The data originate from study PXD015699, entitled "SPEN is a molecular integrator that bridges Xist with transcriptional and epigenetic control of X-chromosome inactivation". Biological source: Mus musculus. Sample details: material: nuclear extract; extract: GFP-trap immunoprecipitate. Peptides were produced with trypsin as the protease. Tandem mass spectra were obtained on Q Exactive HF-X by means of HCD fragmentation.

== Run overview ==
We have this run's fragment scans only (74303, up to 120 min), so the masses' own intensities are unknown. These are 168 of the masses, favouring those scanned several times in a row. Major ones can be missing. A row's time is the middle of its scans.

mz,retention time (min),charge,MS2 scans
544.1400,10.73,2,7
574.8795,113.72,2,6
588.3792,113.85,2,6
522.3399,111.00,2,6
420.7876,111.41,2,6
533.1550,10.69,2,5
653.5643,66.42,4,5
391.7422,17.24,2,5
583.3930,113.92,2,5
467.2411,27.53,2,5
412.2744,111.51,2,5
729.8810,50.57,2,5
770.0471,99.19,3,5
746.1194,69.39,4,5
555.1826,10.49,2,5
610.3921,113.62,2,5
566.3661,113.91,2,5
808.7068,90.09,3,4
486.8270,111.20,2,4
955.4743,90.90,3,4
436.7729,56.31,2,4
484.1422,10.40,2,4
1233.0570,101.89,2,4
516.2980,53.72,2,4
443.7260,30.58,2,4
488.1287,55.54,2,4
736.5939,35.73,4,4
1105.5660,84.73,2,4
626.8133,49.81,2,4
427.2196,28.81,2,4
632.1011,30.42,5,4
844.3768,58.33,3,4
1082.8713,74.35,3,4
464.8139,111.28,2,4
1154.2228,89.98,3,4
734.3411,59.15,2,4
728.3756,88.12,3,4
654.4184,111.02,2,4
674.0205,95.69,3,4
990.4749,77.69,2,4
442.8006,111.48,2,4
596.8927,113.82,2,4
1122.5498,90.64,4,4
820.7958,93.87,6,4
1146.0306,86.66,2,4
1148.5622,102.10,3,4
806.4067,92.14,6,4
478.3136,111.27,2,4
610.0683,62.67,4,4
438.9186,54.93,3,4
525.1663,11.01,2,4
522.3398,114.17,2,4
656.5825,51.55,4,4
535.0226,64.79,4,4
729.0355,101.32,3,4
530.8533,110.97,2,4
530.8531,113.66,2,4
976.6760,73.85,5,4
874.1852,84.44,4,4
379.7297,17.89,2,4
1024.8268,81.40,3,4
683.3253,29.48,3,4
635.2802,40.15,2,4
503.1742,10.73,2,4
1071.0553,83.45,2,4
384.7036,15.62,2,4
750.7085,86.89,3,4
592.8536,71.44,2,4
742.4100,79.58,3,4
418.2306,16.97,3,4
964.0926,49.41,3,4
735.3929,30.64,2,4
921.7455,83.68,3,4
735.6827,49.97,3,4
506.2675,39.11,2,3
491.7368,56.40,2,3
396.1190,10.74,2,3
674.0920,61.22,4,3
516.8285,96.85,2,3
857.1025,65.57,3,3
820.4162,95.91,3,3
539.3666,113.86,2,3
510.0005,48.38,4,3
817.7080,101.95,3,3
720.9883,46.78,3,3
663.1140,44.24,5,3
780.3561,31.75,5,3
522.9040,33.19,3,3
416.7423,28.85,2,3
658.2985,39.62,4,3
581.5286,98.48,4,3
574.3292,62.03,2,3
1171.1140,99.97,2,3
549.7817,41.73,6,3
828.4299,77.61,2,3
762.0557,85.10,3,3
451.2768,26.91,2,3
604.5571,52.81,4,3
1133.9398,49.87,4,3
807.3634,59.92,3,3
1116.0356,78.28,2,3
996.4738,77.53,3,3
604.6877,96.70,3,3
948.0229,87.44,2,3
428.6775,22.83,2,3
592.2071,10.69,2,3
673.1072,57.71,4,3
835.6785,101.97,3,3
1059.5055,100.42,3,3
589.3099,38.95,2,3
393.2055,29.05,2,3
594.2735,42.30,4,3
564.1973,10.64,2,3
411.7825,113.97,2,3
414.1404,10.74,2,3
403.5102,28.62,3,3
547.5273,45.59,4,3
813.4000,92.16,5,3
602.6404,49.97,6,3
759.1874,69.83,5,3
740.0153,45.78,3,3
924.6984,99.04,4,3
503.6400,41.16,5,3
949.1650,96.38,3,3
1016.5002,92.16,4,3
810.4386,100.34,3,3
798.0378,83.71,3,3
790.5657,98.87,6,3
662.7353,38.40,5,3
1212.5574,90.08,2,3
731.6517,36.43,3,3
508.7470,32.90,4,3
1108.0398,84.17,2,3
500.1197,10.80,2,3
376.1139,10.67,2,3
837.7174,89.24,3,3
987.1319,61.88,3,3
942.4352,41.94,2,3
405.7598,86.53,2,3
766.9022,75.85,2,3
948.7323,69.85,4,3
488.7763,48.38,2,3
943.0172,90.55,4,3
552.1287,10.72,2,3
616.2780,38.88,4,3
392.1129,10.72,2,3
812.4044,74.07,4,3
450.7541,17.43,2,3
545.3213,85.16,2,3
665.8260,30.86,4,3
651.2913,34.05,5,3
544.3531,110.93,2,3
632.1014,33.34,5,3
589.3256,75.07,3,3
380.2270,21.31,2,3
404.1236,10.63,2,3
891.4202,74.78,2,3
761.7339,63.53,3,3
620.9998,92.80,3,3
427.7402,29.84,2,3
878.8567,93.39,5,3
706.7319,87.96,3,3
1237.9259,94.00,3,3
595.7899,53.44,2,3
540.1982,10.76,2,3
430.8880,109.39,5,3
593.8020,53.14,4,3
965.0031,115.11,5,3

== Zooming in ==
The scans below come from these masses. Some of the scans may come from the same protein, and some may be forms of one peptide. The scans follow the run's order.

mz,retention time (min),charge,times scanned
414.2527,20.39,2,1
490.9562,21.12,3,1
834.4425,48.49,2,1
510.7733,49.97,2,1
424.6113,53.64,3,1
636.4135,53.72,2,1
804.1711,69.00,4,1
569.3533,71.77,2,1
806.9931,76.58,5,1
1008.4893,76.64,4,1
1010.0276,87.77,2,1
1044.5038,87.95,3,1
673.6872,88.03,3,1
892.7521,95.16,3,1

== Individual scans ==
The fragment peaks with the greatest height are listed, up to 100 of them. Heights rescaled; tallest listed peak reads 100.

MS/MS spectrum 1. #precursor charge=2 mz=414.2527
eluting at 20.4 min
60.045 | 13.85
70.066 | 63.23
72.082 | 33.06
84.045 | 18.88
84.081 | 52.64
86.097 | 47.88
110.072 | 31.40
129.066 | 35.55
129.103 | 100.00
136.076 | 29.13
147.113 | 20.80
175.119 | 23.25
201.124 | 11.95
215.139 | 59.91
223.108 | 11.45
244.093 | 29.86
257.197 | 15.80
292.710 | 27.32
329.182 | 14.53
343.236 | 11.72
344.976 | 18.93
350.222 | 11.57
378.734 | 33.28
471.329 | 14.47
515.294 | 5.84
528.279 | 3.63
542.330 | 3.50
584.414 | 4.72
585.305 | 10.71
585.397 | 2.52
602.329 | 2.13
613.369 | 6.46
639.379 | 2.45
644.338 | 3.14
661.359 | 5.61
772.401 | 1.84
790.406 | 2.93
Ranking:
1. AGDIKKPV, 0.99
Fragment assignments:
m/z 70.07: P immonium
m/z 72.08: V immonium
m/z 84.08: K-NH3 immonium
m/z 86.10: L/I immonium
m/z 129.07: b2
m/z 215.14: y2
m/z 244.09: b3
m/z 257.20: internal-KK
m/z 292.71: y5++
m/z 343.24: y3
m/z 350.22: y6++
m/z 378.73: y7++
m/z 471.33: y4
m/z 584.41: y5
m/z 613.37: b6

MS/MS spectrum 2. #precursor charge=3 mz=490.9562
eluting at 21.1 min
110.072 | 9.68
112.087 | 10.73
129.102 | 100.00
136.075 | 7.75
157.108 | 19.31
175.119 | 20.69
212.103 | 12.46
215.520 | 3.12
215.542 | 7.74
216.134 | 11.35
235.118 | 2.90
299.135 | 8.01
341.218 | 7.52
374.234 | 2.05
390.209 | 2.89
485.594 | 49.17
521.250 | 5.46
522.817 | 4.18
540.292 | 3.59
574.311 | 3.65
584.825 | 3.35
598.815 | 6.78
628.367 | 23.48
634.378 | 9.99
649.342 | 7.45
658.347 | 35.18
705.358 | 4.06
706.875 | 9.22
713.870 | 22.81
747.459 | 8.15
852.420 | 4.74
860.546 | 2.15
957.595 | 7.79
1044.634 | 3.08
Ranking:
1. SKPNSPILHRPPK, 0.99
Fragment assignments:
m/z 110.07: H immonium
m/z 112.09: R-NH3 immonium
m/z 129.10: y1-H2O
m/z 216.13: b2
m/z 299.14: internal-PNS
m/z 341.22: y3
m/z 374.23: y6++
m/z 522.82: y9++
m/z 628.37: y11++
m/z 634.38: y5
m/z 747.46: y6
m/z 860.55: y7
m/z 957.60: y8
m/z 1044.63: y9

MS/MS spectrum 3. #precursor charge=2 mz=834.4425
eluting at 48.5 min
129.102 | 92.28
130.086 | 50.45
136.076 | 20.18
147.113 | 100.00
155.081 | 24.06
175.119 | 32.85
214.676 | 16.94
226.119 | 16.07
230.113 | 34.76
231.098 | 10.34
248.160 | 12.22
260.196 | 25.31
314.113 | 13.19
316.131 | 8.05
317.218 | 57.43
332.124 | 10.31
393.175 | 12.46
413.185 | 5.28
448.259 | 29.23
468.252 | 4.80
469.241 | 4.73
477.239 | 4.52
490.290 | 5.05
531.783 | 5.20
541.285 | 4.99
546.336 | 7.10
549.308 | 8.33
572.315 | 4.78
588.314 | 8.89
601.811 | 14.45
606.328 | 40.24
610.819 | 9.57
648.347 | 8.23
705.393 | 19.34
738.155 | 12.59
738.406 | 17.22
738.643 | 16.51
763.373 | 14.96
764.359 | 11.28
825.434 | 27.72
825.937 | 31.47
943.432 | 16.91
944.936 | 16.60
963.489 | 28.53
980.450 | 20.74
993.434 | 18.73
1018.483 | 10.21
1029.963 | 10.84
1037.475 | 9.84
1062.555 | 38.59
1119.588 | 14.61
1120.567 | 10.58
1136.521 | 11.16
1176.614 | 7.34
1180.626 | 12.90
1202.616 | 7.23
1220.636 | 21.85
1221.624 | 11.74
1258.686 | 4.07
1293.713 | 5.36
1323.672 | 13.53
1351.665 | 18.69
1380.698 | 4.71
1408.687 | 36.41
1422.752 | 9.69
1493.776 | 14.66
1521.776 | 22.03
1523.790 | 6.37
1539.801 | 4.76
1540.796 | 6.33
Ranking:
1. TQYVRDTVVGTMGLK, 0.99
Fragment assignments:
m/z 129.10: y1-H2O
m/z 130.09: y1-NH3
m/z 136.08: Y immonium
m/z 147.11: y1
m/z 230.11: b2
m/z 260.20: y2
m/z 317.22: y3
m/z 393.18: b3
m/z 448.26: y4
m/z 531.78: b9++
m/z 549.31: y5
m/z 588.31: y6-H2O
m/z 601.81: b11-H2O++
m/z 606.33: y6
m/z 610.82: b11++
m/z 648.35: b5
m/z 705.39: y7
m/z 763.37: b6
m/z 825.43: prec-H2O++
m/z 825.94: prec-NH3++
m/z 963.49: b8
m/z 1062.56: b9
m/z 1119.59: b10
m/z 1202.62: b11-H2O
m/z 1220.64: b11
m/z 1258.69: y12-NH3
m/z 1323.67: a12
m/z 1351.67: b12
m/z 1380.70: a13
m/z 1408.69: b13
m/z 1493.78: a14
m/z 1521.78: b14

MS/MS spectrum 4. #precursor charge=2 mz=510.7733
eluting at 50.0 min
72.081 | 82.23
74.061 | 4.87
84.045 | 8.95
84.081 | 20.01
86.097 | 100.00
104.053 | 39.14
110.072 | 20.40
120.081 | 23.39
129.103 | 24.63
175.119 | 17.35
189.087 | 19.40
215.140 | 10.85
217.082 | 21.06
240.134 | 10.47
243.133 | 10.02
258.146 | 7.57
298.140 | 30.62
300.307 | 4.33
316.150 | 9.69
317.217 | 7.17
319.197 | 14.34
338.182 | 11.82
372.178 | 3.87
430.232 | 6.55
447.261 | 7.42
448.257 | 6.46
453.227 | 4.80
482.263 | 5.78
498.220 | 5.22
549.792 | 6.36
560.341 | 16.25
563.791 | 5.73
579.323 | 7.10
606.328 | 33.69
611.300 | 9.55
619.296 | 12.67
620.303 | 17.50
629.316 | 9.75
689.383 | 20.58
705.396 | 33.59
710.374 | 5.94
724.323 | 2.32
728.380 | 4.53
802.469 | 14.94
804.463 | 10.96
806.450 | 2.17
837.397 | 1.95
Relative to scan 3, the neutral mass is about 647.34 Da lighter. The peaks in common include scan 3's y3, y4, y6 and y7. Moved by the same mass: that scan's b8 to 316.15 (b3 here).
Ranking:
1. DTVVGTMGLK, 0.99
Fragment assignments:
m/z 72.08: V immonium
m/z 74.06: T immonium
m/z 84.08: K-NH3 immonium
m/z 86.10: L/I immonium
m/z 104.05: M immonium
m/z 129.10: y1-H2O
m/z 189.09: a2
m/z 217.08: b2
m/z 298.14: b3-H2O
m/z 316.15: b3
m/z 317.22: y3
m/z 448.26: y4
m/z 606.33: y6
m/z 705.40: y7
m/z 804.46: y8
Likely co-fragmented peptide: EKEELVLELQTAK (3+, m/z 510.62): b2 258.15, y3 319.20, y5 560.34, b5 629.32, y6 689.38, b6 728.38, y7 802.47

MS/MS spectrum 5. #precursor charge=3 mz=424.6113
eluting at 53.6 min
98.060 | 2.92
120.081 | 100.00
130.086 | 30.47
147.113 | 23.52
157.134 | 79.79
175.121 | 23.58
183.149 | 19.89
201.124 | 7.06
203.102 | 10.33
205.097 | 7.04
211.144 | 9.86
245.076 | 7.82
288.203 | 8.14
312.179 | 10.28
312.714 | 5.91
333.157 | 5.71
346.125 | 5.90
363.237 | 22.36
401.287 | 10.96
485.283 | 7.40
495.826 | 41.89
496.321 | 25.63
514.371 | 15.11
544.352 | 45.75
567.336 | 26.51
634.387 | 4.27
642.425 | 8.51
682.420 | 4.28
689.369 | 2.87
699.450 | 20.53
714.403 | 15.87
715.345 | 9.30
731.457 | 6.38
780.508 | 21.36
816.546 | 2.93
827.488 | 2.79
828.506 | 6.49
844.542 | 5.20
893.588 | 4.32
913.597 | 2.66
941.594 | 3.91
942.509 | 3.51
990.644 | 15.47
Ranking:
1. ALPPLPRPVALK, 0.99
Fragment assignments:
m/z 130.09: y1-NH3
m/z 147.11: y1
m/z 157.13: a2
m/z 363.24: y10+++
m/z 495.83: y9++
m/z 544.35: y10++
m/z 780.51: y7
m/z 893.59: y8
m/z 913.60: a9
m/z 941.59: b9
m/z 990.64: y9
Likely co-fragmented peptide: TTEDLFAAIHR (3+, m/z 425.22): b2 203.10, y2 312.18, y5 567.34, y6 714.40, y7 827.49, y8 942.51

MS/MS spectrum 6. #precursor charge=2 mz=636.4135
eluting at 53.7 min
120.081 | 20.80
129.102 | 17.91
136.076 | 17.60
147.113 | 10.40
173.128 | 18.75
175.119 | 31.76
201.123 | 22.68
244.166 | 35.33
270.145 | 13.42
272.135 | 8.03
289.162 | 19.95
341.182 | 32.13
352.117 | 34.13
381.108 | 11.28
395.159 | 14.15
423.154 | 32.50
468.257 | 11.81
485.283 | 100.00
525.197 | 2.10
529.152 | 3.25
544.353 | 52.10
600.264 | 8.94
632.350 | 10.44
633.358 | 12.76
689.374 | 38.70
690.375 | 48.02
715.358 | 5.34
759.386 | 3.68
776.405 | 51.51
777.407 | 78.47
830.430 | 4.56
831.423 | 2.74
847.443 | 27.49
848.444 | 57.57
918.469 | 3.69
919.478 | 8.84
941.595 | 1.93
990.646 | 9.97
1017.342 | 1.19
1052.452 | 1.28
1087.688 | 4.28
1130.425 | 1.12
Same neutral mass as scan 5, in a different charge state and at about the same time. Shared peaks include that scan's b9, y1, y9 and y10++.
Ranking:
1. ALPPLPRPVALK, 0.90
Fragment assignments:
m/z 129.10: y1-H2O
m/z 147.11: y1
m/z 544.35: y10++
m/z 941.60: b9
m/z 990.65: y9
m/z 1087.69: y10

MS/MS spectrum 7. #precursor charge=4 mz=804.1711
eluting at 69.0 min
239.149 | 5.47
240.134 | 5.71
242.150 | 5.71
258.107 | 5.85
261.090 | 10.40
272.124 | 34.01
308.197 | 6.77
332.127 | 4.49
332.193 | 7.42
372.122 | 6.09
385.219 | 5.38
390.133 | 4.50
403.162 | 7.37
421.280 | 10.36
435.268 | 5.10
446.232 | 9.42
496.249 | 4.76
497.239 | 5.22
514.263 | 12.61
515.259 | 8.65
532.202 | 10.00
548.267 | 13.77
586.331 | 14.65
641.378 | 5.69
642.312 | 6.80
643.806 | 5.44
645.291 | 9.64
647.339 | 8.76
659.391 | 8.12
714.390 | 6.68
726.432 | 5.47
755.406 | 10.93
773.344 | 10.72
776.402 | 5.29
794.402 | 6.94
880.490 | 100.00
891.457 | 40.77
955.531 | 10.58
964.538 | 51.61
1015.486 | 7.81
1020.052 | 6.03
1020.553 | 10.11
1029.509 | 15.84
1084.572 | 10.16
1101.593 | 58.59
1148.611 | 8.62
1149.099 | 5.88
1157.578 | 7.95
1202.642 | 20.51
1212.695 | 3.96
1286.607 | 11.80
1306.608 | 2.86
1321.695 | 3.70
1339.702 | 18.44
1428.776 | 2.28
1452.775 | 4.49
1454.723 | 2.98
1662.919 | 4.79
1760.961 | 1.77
Ranking:
1. AAEMELQKQQEPAPPLLHTPLPFVSENAK, 0.99
Fragment assignments:
m/z 242.15: internal-LQ
m/z 258.11: internal-QE
m/z 261.09: internal-EM
m/z 272.12: b3
m/z 308.20: internal-PPL
m/z 332.13: internal-AEM
m/z 332.19: y3
m/z 372.12: internal-EME-H2O
m/z 385.22: internal-QKQ
m/z 390.13: internal-EME
m/z 403.16: b4
m/z 421.28: internal-PPLL
m/z 446.23: y8++
m/z 514.26: internal-KQQE
m/z 515.26: b9++
m/z 532.20: b5
m/z 548.27: y5
m/z 643.81: b11++
m/z 645.29: b6
m/z 647.34: y6
m/z 659.39: internal-PPLLHT
m/z 773.34: b7
m/z 776.40: y7-H2O
m/z 794.40: y7
m/z 880.49: y16++
m/z 891.46: y8
m/z 955.53: y18-H2O++
m/z 964.54: y18++
m/z 1020.05: y19-H2O++
m/z 1020.55: y19-NH3++
m/z 1029.51: b9
m/z 1084.57: y10-NH3
m/z 1101.59: y10
m/z 1148.61: y21-NH3++
m/z 1202.64: y11
m/z 1286.61: b11
m/z 1321.70: y12-H2O
m/z 1339.70: y12
m/z 1452.78: y13
m/z 1662.92: y15

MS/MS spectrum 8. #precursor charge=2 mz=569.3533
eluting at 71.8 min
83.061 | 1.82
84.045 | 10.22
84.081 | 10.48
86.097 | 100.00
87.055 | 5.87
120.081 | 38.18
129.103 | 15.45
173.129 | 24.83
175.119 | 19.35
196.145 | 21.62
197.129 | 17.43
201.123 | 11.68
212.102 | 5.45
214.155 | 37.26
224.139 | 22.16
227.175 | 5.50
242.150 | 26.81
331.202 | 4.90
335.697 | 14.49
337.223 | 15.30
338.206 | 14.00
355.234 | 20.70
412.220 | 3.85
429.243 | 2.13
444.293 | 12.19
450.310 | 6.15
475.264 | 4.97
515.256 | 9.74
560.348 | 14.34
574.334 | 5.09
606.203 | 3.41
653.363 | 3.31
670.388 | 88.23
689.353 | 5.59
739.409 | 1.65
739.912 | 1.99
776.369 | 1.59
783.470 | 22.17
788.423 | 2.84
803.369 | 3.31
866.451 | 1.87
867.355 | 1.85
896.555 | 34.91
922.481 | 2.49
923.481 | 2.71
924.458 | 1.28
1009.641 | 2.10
Ranking:
1. QLLLPELGVR, 0.99
Fragment assignments:
m/z 84.05: E-H2O immonium
m/z 86.10: L/I immonium
m/z 175.12: y1
m/z 214.16: a2
m/z 224.14: b2-H2O
m/z 227.18: internal-LL
m/z 242.15: b2
m/z 335.70: y6++
m/z 337.22: b3-H2O
m/z 338.21: b3-NH3
m/z 355.23: b3
m/z 444.29: y4
m/z 450.31: b4-H2O
m/z 560.35: prec-H2O++
m/z 653.36: y6-NH3
m/z 670.39: y6
m/z 783.47: y7
m/z 896.56: y8
m/z 1009.64: y9

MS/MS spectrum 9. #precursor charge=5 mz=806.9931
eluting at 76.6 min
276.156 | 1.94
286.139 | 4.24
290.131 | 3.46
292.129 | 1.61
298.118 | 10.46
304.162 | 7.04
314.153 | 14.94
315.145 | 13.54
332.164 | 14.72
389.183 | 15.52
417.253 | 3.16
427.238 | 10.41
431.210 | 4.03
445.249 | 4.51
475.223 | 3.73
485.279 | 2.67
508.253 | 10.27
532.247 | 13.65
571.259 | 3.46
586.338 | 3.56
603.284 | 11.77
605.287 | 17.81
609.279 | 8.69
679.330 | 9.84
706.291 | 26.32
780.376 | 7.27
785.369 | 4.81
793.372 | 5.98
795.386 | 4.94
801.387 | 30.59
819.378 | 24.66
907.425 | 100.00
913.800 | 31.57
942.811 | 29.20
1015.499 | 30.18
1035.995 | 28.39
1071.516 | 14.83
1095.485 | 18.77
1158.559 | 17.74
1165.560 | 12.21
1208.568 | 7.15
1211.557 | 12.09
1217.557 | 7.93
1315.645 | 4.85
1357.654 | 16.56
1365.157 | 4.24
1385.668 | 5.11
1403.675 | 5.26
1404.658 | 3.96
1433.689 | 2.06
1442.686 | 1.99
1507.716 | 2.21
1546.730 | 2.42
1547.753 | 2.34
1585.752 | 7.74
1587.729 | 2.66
Ranking:
1. LMWQSSSVVFHTGAGISTASGIPDFRGPHGVWTMEER, 0.90
Fragment assignments:
m/z 304.16: y2
m/z 431.21: b3
m/z 605.29: y15+++
m/z 801.39: y13++
m/z 907.43: y15++
m/z 1015.50: b20-H2O++
m/z 1036.00: y18++
m/z 1071.52: y19++
m/z 1365.16: y26++
m/z 1385.67: b12-H2O
m/z 1403.68: b12
m/z 1433.69: y27++
m/z 1442.69: b13-H2O
m/z 1547.75: y29-H2O++

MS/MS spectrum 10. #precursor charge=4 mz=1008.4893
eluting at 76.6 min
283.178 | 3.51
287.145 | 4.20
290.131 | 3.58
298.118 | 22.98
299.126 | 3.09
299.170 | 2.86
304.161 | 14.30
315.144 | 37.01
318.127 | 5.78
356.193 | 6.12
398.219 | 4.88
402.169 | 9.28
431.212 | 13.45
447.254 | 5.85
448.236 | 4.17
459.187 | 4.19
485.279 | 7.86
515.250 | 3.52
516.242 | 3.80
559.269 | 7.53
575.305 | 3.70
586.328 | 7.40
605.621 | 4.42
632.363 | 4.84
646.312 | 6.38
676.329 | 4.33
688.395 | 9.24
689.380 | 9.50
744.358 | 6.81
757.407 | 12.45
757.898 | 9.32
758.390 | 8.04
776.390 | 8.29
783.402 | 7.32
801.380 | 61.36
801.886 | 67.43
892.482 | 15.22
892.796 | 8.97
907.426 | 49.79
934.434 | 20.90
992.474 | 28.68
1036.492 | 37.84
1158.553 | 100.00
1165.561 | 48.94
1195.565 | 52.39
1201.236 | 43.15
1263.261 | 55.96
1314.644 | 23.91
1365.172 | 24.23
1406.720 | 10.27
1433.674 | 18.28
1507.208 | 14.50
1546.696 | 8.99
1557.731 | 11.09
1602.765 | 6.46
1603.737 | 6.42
Same neutral mass as scan 9, at another charge and at about the same time. Recurring here: that scan's b3, y2, y13++, y15++, y26++ and y27++.
Ranking:
1. LMWQSSSVVFHTGAGISTASGIPDFRGPHGVWTMEER, 0.90
Fragment assignments:
m/z 299.17: internal-GAGI
m/z 304.16: y2
m/z 431.21: b3
m/z 559.27: b4
m/z 646.31: b5
m/z 801.38: y13++
m/z 801.89: y13++ iso1
m/z 907.43: y15++
m/z 992.47: y17++
m/z 1165.56: b10
m/z 1314.64: y25++
m/z 1365.17: y26++
m/z 1433.67: y27++
m/z 1507.21: y28++

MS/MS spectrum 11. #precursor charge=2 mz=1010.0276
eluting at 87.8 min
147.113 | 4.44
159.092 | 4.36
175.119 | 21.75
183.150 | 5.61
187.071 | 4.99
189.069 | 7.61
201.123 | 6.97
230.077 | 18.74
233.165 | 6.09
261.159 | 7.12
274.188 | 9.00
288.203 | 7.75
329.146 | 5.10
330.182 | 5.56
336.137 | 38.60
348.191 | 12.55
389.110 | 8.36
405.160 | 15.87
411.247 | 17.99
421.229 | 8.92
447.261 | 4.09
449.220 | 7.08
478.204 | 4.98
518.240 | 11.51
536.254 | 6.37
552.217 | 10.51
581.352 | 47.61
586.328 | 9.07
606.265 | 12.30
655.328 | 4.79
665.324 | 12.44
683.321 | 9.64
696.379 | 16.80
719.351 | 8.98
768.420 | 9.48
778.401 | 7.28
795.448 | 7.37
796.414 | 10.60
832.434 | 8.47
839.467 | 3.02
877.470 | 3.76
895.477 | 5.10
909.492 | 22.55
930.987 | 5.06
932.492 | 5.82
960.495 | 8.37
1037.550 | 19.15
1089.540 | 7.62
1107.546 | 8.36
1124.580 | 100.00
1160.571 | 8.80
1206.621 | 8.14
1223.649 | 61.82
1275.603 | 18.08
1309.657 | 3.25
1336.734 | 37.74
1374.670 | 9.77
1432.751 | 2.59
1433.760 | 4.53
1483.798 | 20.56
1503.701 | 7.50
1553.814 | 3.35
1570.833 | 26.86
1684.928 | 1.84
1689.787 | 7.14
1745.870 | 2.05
Ranking:
1. MGFLSFLVSQNVDGLHVR, 0.99
Fragment assignments:
m/z 175.12: y1
m/z 189.07: b2
m/z 201.12: internal-LS
m/z 233.17: internal-FL-CO
m/z 261.16: internal-FL
m/z 274.19: y2
m/z 329.15: internal-NVD
m/z 330.18: internal-FLS-H2O
m/z 336.14: b3
m/z 348.19: internal-FLS
m/z 411.25: y3
m/z 421.23: a4
m/z 447.26: internal-SFLV
m/z 449.22: b4
m/z 518.24: b5-H2O
m/z 536.25: b5
m/z 581.35: y5
m/z 655.33: a6
m/z 683.32: b6
m/z 696.38: y6
m/z 778.40: b7-H2O
m/z 795.45: y7
m/z 796.41: b7
m/z 877.47: b8-H2O
m/z 895.48: b8
m/z 909.49: y8
m/z 1037.55: y9
m/z 1107.55: y10-NH3
m/z 1124.58: y10
m/z 1223.65: y11
m/z 1336.73: y12
m/z 1483.80: y13
m/z 1553.81: y14-NH3
m/z 1570.83: y14
m/z 1745.87: b16

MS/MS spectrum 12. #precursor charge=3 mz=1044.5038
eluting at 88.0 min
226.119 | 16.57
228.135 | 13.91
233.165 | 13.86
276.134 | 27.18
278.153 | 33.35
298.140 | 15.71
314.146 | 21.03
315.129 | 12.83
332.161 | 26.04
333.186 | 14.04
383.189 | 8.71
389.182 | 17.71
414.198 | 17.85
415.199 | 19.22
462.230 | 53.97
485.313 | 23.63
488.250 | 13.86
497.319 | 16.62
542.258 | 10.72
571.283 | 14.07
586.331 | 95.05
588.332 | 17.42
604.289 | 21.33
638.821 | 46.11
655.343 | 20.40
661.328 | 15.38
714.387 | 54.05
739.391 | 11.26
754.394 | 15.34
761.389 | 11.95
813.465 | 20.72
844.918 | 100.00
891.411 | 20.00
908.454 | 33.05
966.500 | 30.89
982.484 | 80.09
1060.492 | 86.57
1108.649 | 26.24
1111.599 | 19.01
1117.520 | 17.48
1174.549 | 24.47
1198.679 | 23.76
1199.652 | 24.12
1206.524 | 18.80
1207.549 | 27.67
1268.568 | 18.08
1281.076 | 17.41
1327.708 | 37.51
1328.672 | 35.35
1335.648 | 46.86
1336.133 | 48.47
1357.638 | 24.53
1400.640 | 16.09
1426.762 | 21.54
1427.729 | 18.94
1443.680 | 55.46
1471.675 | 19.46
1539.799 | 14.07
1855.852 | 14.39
Ranking:
1. GELRDTILDWEDSLPDRDLMLADEASR, 0.90
Fragment assignments:
m/z 333.19: y3
m/z 415.20: internal-LDW
m/z 462.23: y4
m/z 571.28: b5
m/z 638.82: y11++
m/z 761.39: y7
m/z 844.92: y15++
m/z 982.48: y25+++
m/z 1117.52: y19++
m/z 1328.67: b11
m/z 1335.65: b23++
m/z 1443.68: b12
m/z 1471.68: y13-NH3
m/z 1855.85: b16

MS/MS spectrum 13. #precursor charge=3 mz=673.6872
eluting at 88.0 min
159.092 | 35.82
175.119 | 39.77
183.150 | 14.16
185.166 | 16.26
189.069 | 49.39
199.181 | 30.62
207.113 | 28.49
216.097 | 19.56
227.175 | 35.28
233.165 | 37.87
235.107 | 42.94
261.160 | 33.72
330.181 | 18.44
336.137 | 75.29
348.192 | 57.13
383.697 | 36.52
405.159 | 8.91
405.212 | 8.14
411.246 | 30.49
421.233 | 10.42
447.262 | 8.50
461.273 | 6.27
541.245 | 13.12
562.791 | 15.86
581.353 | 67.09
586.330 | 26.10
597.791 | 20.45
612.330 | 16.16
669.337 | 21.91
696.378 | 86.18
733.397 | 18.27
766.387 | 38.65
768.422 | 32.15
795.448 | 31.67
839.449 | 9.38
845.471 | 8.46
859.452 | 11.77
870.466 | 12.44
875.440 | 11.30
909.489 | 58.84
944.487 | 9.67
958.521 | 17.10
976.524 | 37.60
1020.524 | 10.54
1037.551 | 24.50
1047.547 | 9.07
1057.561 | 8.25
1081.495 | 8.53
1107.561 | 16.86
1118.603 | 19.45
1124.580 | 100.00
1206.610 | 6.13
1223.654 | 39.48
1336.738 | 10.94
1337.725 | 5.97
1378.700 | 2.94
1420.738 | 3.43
Same neutral mass as scan 11, at another charge and at about the same time. Shared peaks include that scan's y5, y6, y7, y8, y9, y10, y11 and y12.
Ranking:
1. MGFLSFLVSQNVDGLHVR, 0.99
Fragment assignments:
m/z 175.12: y1
m/z 189.07: b2
m/z 207.11: internal-SF-CO
m/z 216.10: internal-SQ
m/z 233.17: internal-FL-CO
m/z 235.11: internal-SF
m/z 261.16: internal-FL
m/z 330.18: internal-FLS-H2O
m/z 336.14: b3
m/z 348.19: internal-FLS
m/z 405.21: internal-GFLS
m/z 411.25: y3
m/z 447.26: internal-SFLV
m/z 461.27: internal-LSFL
m/z 562.79: y10++
m/z 581.35: y5
m/z 612.33: y11++
m/z 696.38: y6
m/z 733.40: y13-H2O++
m/z 795.45: y7
m/z 909.49: y8
m/z 1020.52: y9-NH3
m/z 1037.55: y9
m/z 1107.56: y10-NH3
m/z 1124.58: y10
m/z 1206.61: b11-H2O
m/z 1223.65: y11
m/z 1336.74: y12

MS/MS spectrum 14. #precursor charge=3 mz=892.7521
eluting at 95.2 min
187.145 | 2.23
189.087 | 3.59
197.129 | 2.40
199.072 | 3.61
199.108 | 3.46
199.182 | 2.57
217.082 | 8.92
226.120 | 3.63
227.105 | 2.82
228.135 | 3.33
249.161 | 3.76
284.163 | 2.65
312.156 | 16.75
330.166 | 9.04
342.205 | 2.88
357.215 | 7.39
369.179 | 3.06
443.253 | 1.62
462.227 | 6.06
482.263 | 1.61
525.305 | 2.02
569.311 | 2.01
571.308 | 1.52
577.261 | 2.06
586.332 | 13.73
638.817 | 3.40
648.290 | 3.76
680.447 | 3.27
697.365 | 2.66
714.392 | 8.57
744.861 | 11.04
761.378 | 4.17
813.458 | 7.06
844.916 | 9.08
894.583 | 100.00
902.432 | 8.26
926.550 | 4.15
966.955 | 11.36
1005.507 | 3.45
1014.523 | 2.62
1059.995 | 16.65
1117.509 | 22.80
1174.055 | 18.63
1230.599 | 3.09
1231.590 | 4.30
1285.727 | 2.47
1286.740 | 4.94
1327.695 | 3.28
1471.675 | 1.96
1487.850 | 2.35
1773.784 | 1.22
Relative to scan 12, the neutral mass is about 455.26 Da lighter. Shared peaks include scan 12's y4, y7, y11++, y15++ and y19++.
Ranking:
1. DTILDWEDSLPDRDLMLADEASR, 0.99
Fragment assignments:
m/z 189.09: a2
m/z 199.07: b2-H2O
m/z 217.08: b2
m/z 312.16: b3-H2O
m/z 330.17: b3
m/z 342.21: internal-ILD
m/z 443.25: b4
m/z 462.23: y4
m/z 577.26: y5
m/z 638.82: y11++
m/z 648.29: y6
m/z 744.86: y13++
m/z 761.38: y7
m/z 844.92: y15++
m/z 902.43: y16++
m/z 966.96: y17++
m/z 1005.51: y9
m/z 1060.00: y18++
m/z 1117.51: y19++
m/z 1174.06: y20++
m/z 1230.60: y21++
m/z 1471.68: y13-NH3

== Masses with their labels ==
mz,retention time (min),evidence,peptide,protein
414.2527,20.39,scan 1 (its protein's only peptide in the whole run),AGDIKKPV,Caap1 (rests on one peptide)
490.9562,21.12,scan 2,SKPNSPILHRPPK,Sirt6
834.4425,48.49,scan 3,TQYVRDTVVGTMGLK,Sirt6
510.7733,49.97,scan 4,DTVVGTMGLK,Sirt6
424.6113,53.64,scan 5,ALPPLPRPVALK,Sirt6
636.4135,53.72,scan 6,ALPPLPRPVALK,Sirt6
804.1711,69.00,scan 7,AAEMELQKQQEPAPPLLHTPLPFVSENAK,Tgif2
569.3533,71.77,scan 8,QLLLPELGVR,Mocs3
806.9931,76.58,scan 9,LMWQSSSVVFHTGAGISTASGIPDFRGPHGVWTMEER,Sirt6
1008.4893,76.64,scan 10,LMWQSSSVVFHTGAGISTASGIPDFRGPHGVWTMEER,Sirt6
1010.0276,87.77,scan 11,MGFLSFLVSQNVDGLHVR,Sirt6
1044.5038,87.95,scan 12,GELRDTILDWEDSLPDRDLMLADEASR,Sirt6
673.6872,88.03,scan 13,MGFLSFLVSQNVDGLHVR,Sirt6
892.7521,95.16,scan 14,DTILDWEDSLPDRDLMLADEASR,Sirt6

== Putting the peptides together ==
- Scans 2, 3, 4, 5, 6, 9, 10, 11, 12, 13 and 14: 8 peptides of NAD-dependent protein deacylase sirtuin-6 (Sirt6, P59941). These scans cover residues 40-76, 104-121, 146-160, 179-205, 285-296 and 313-325 of its 334 residues.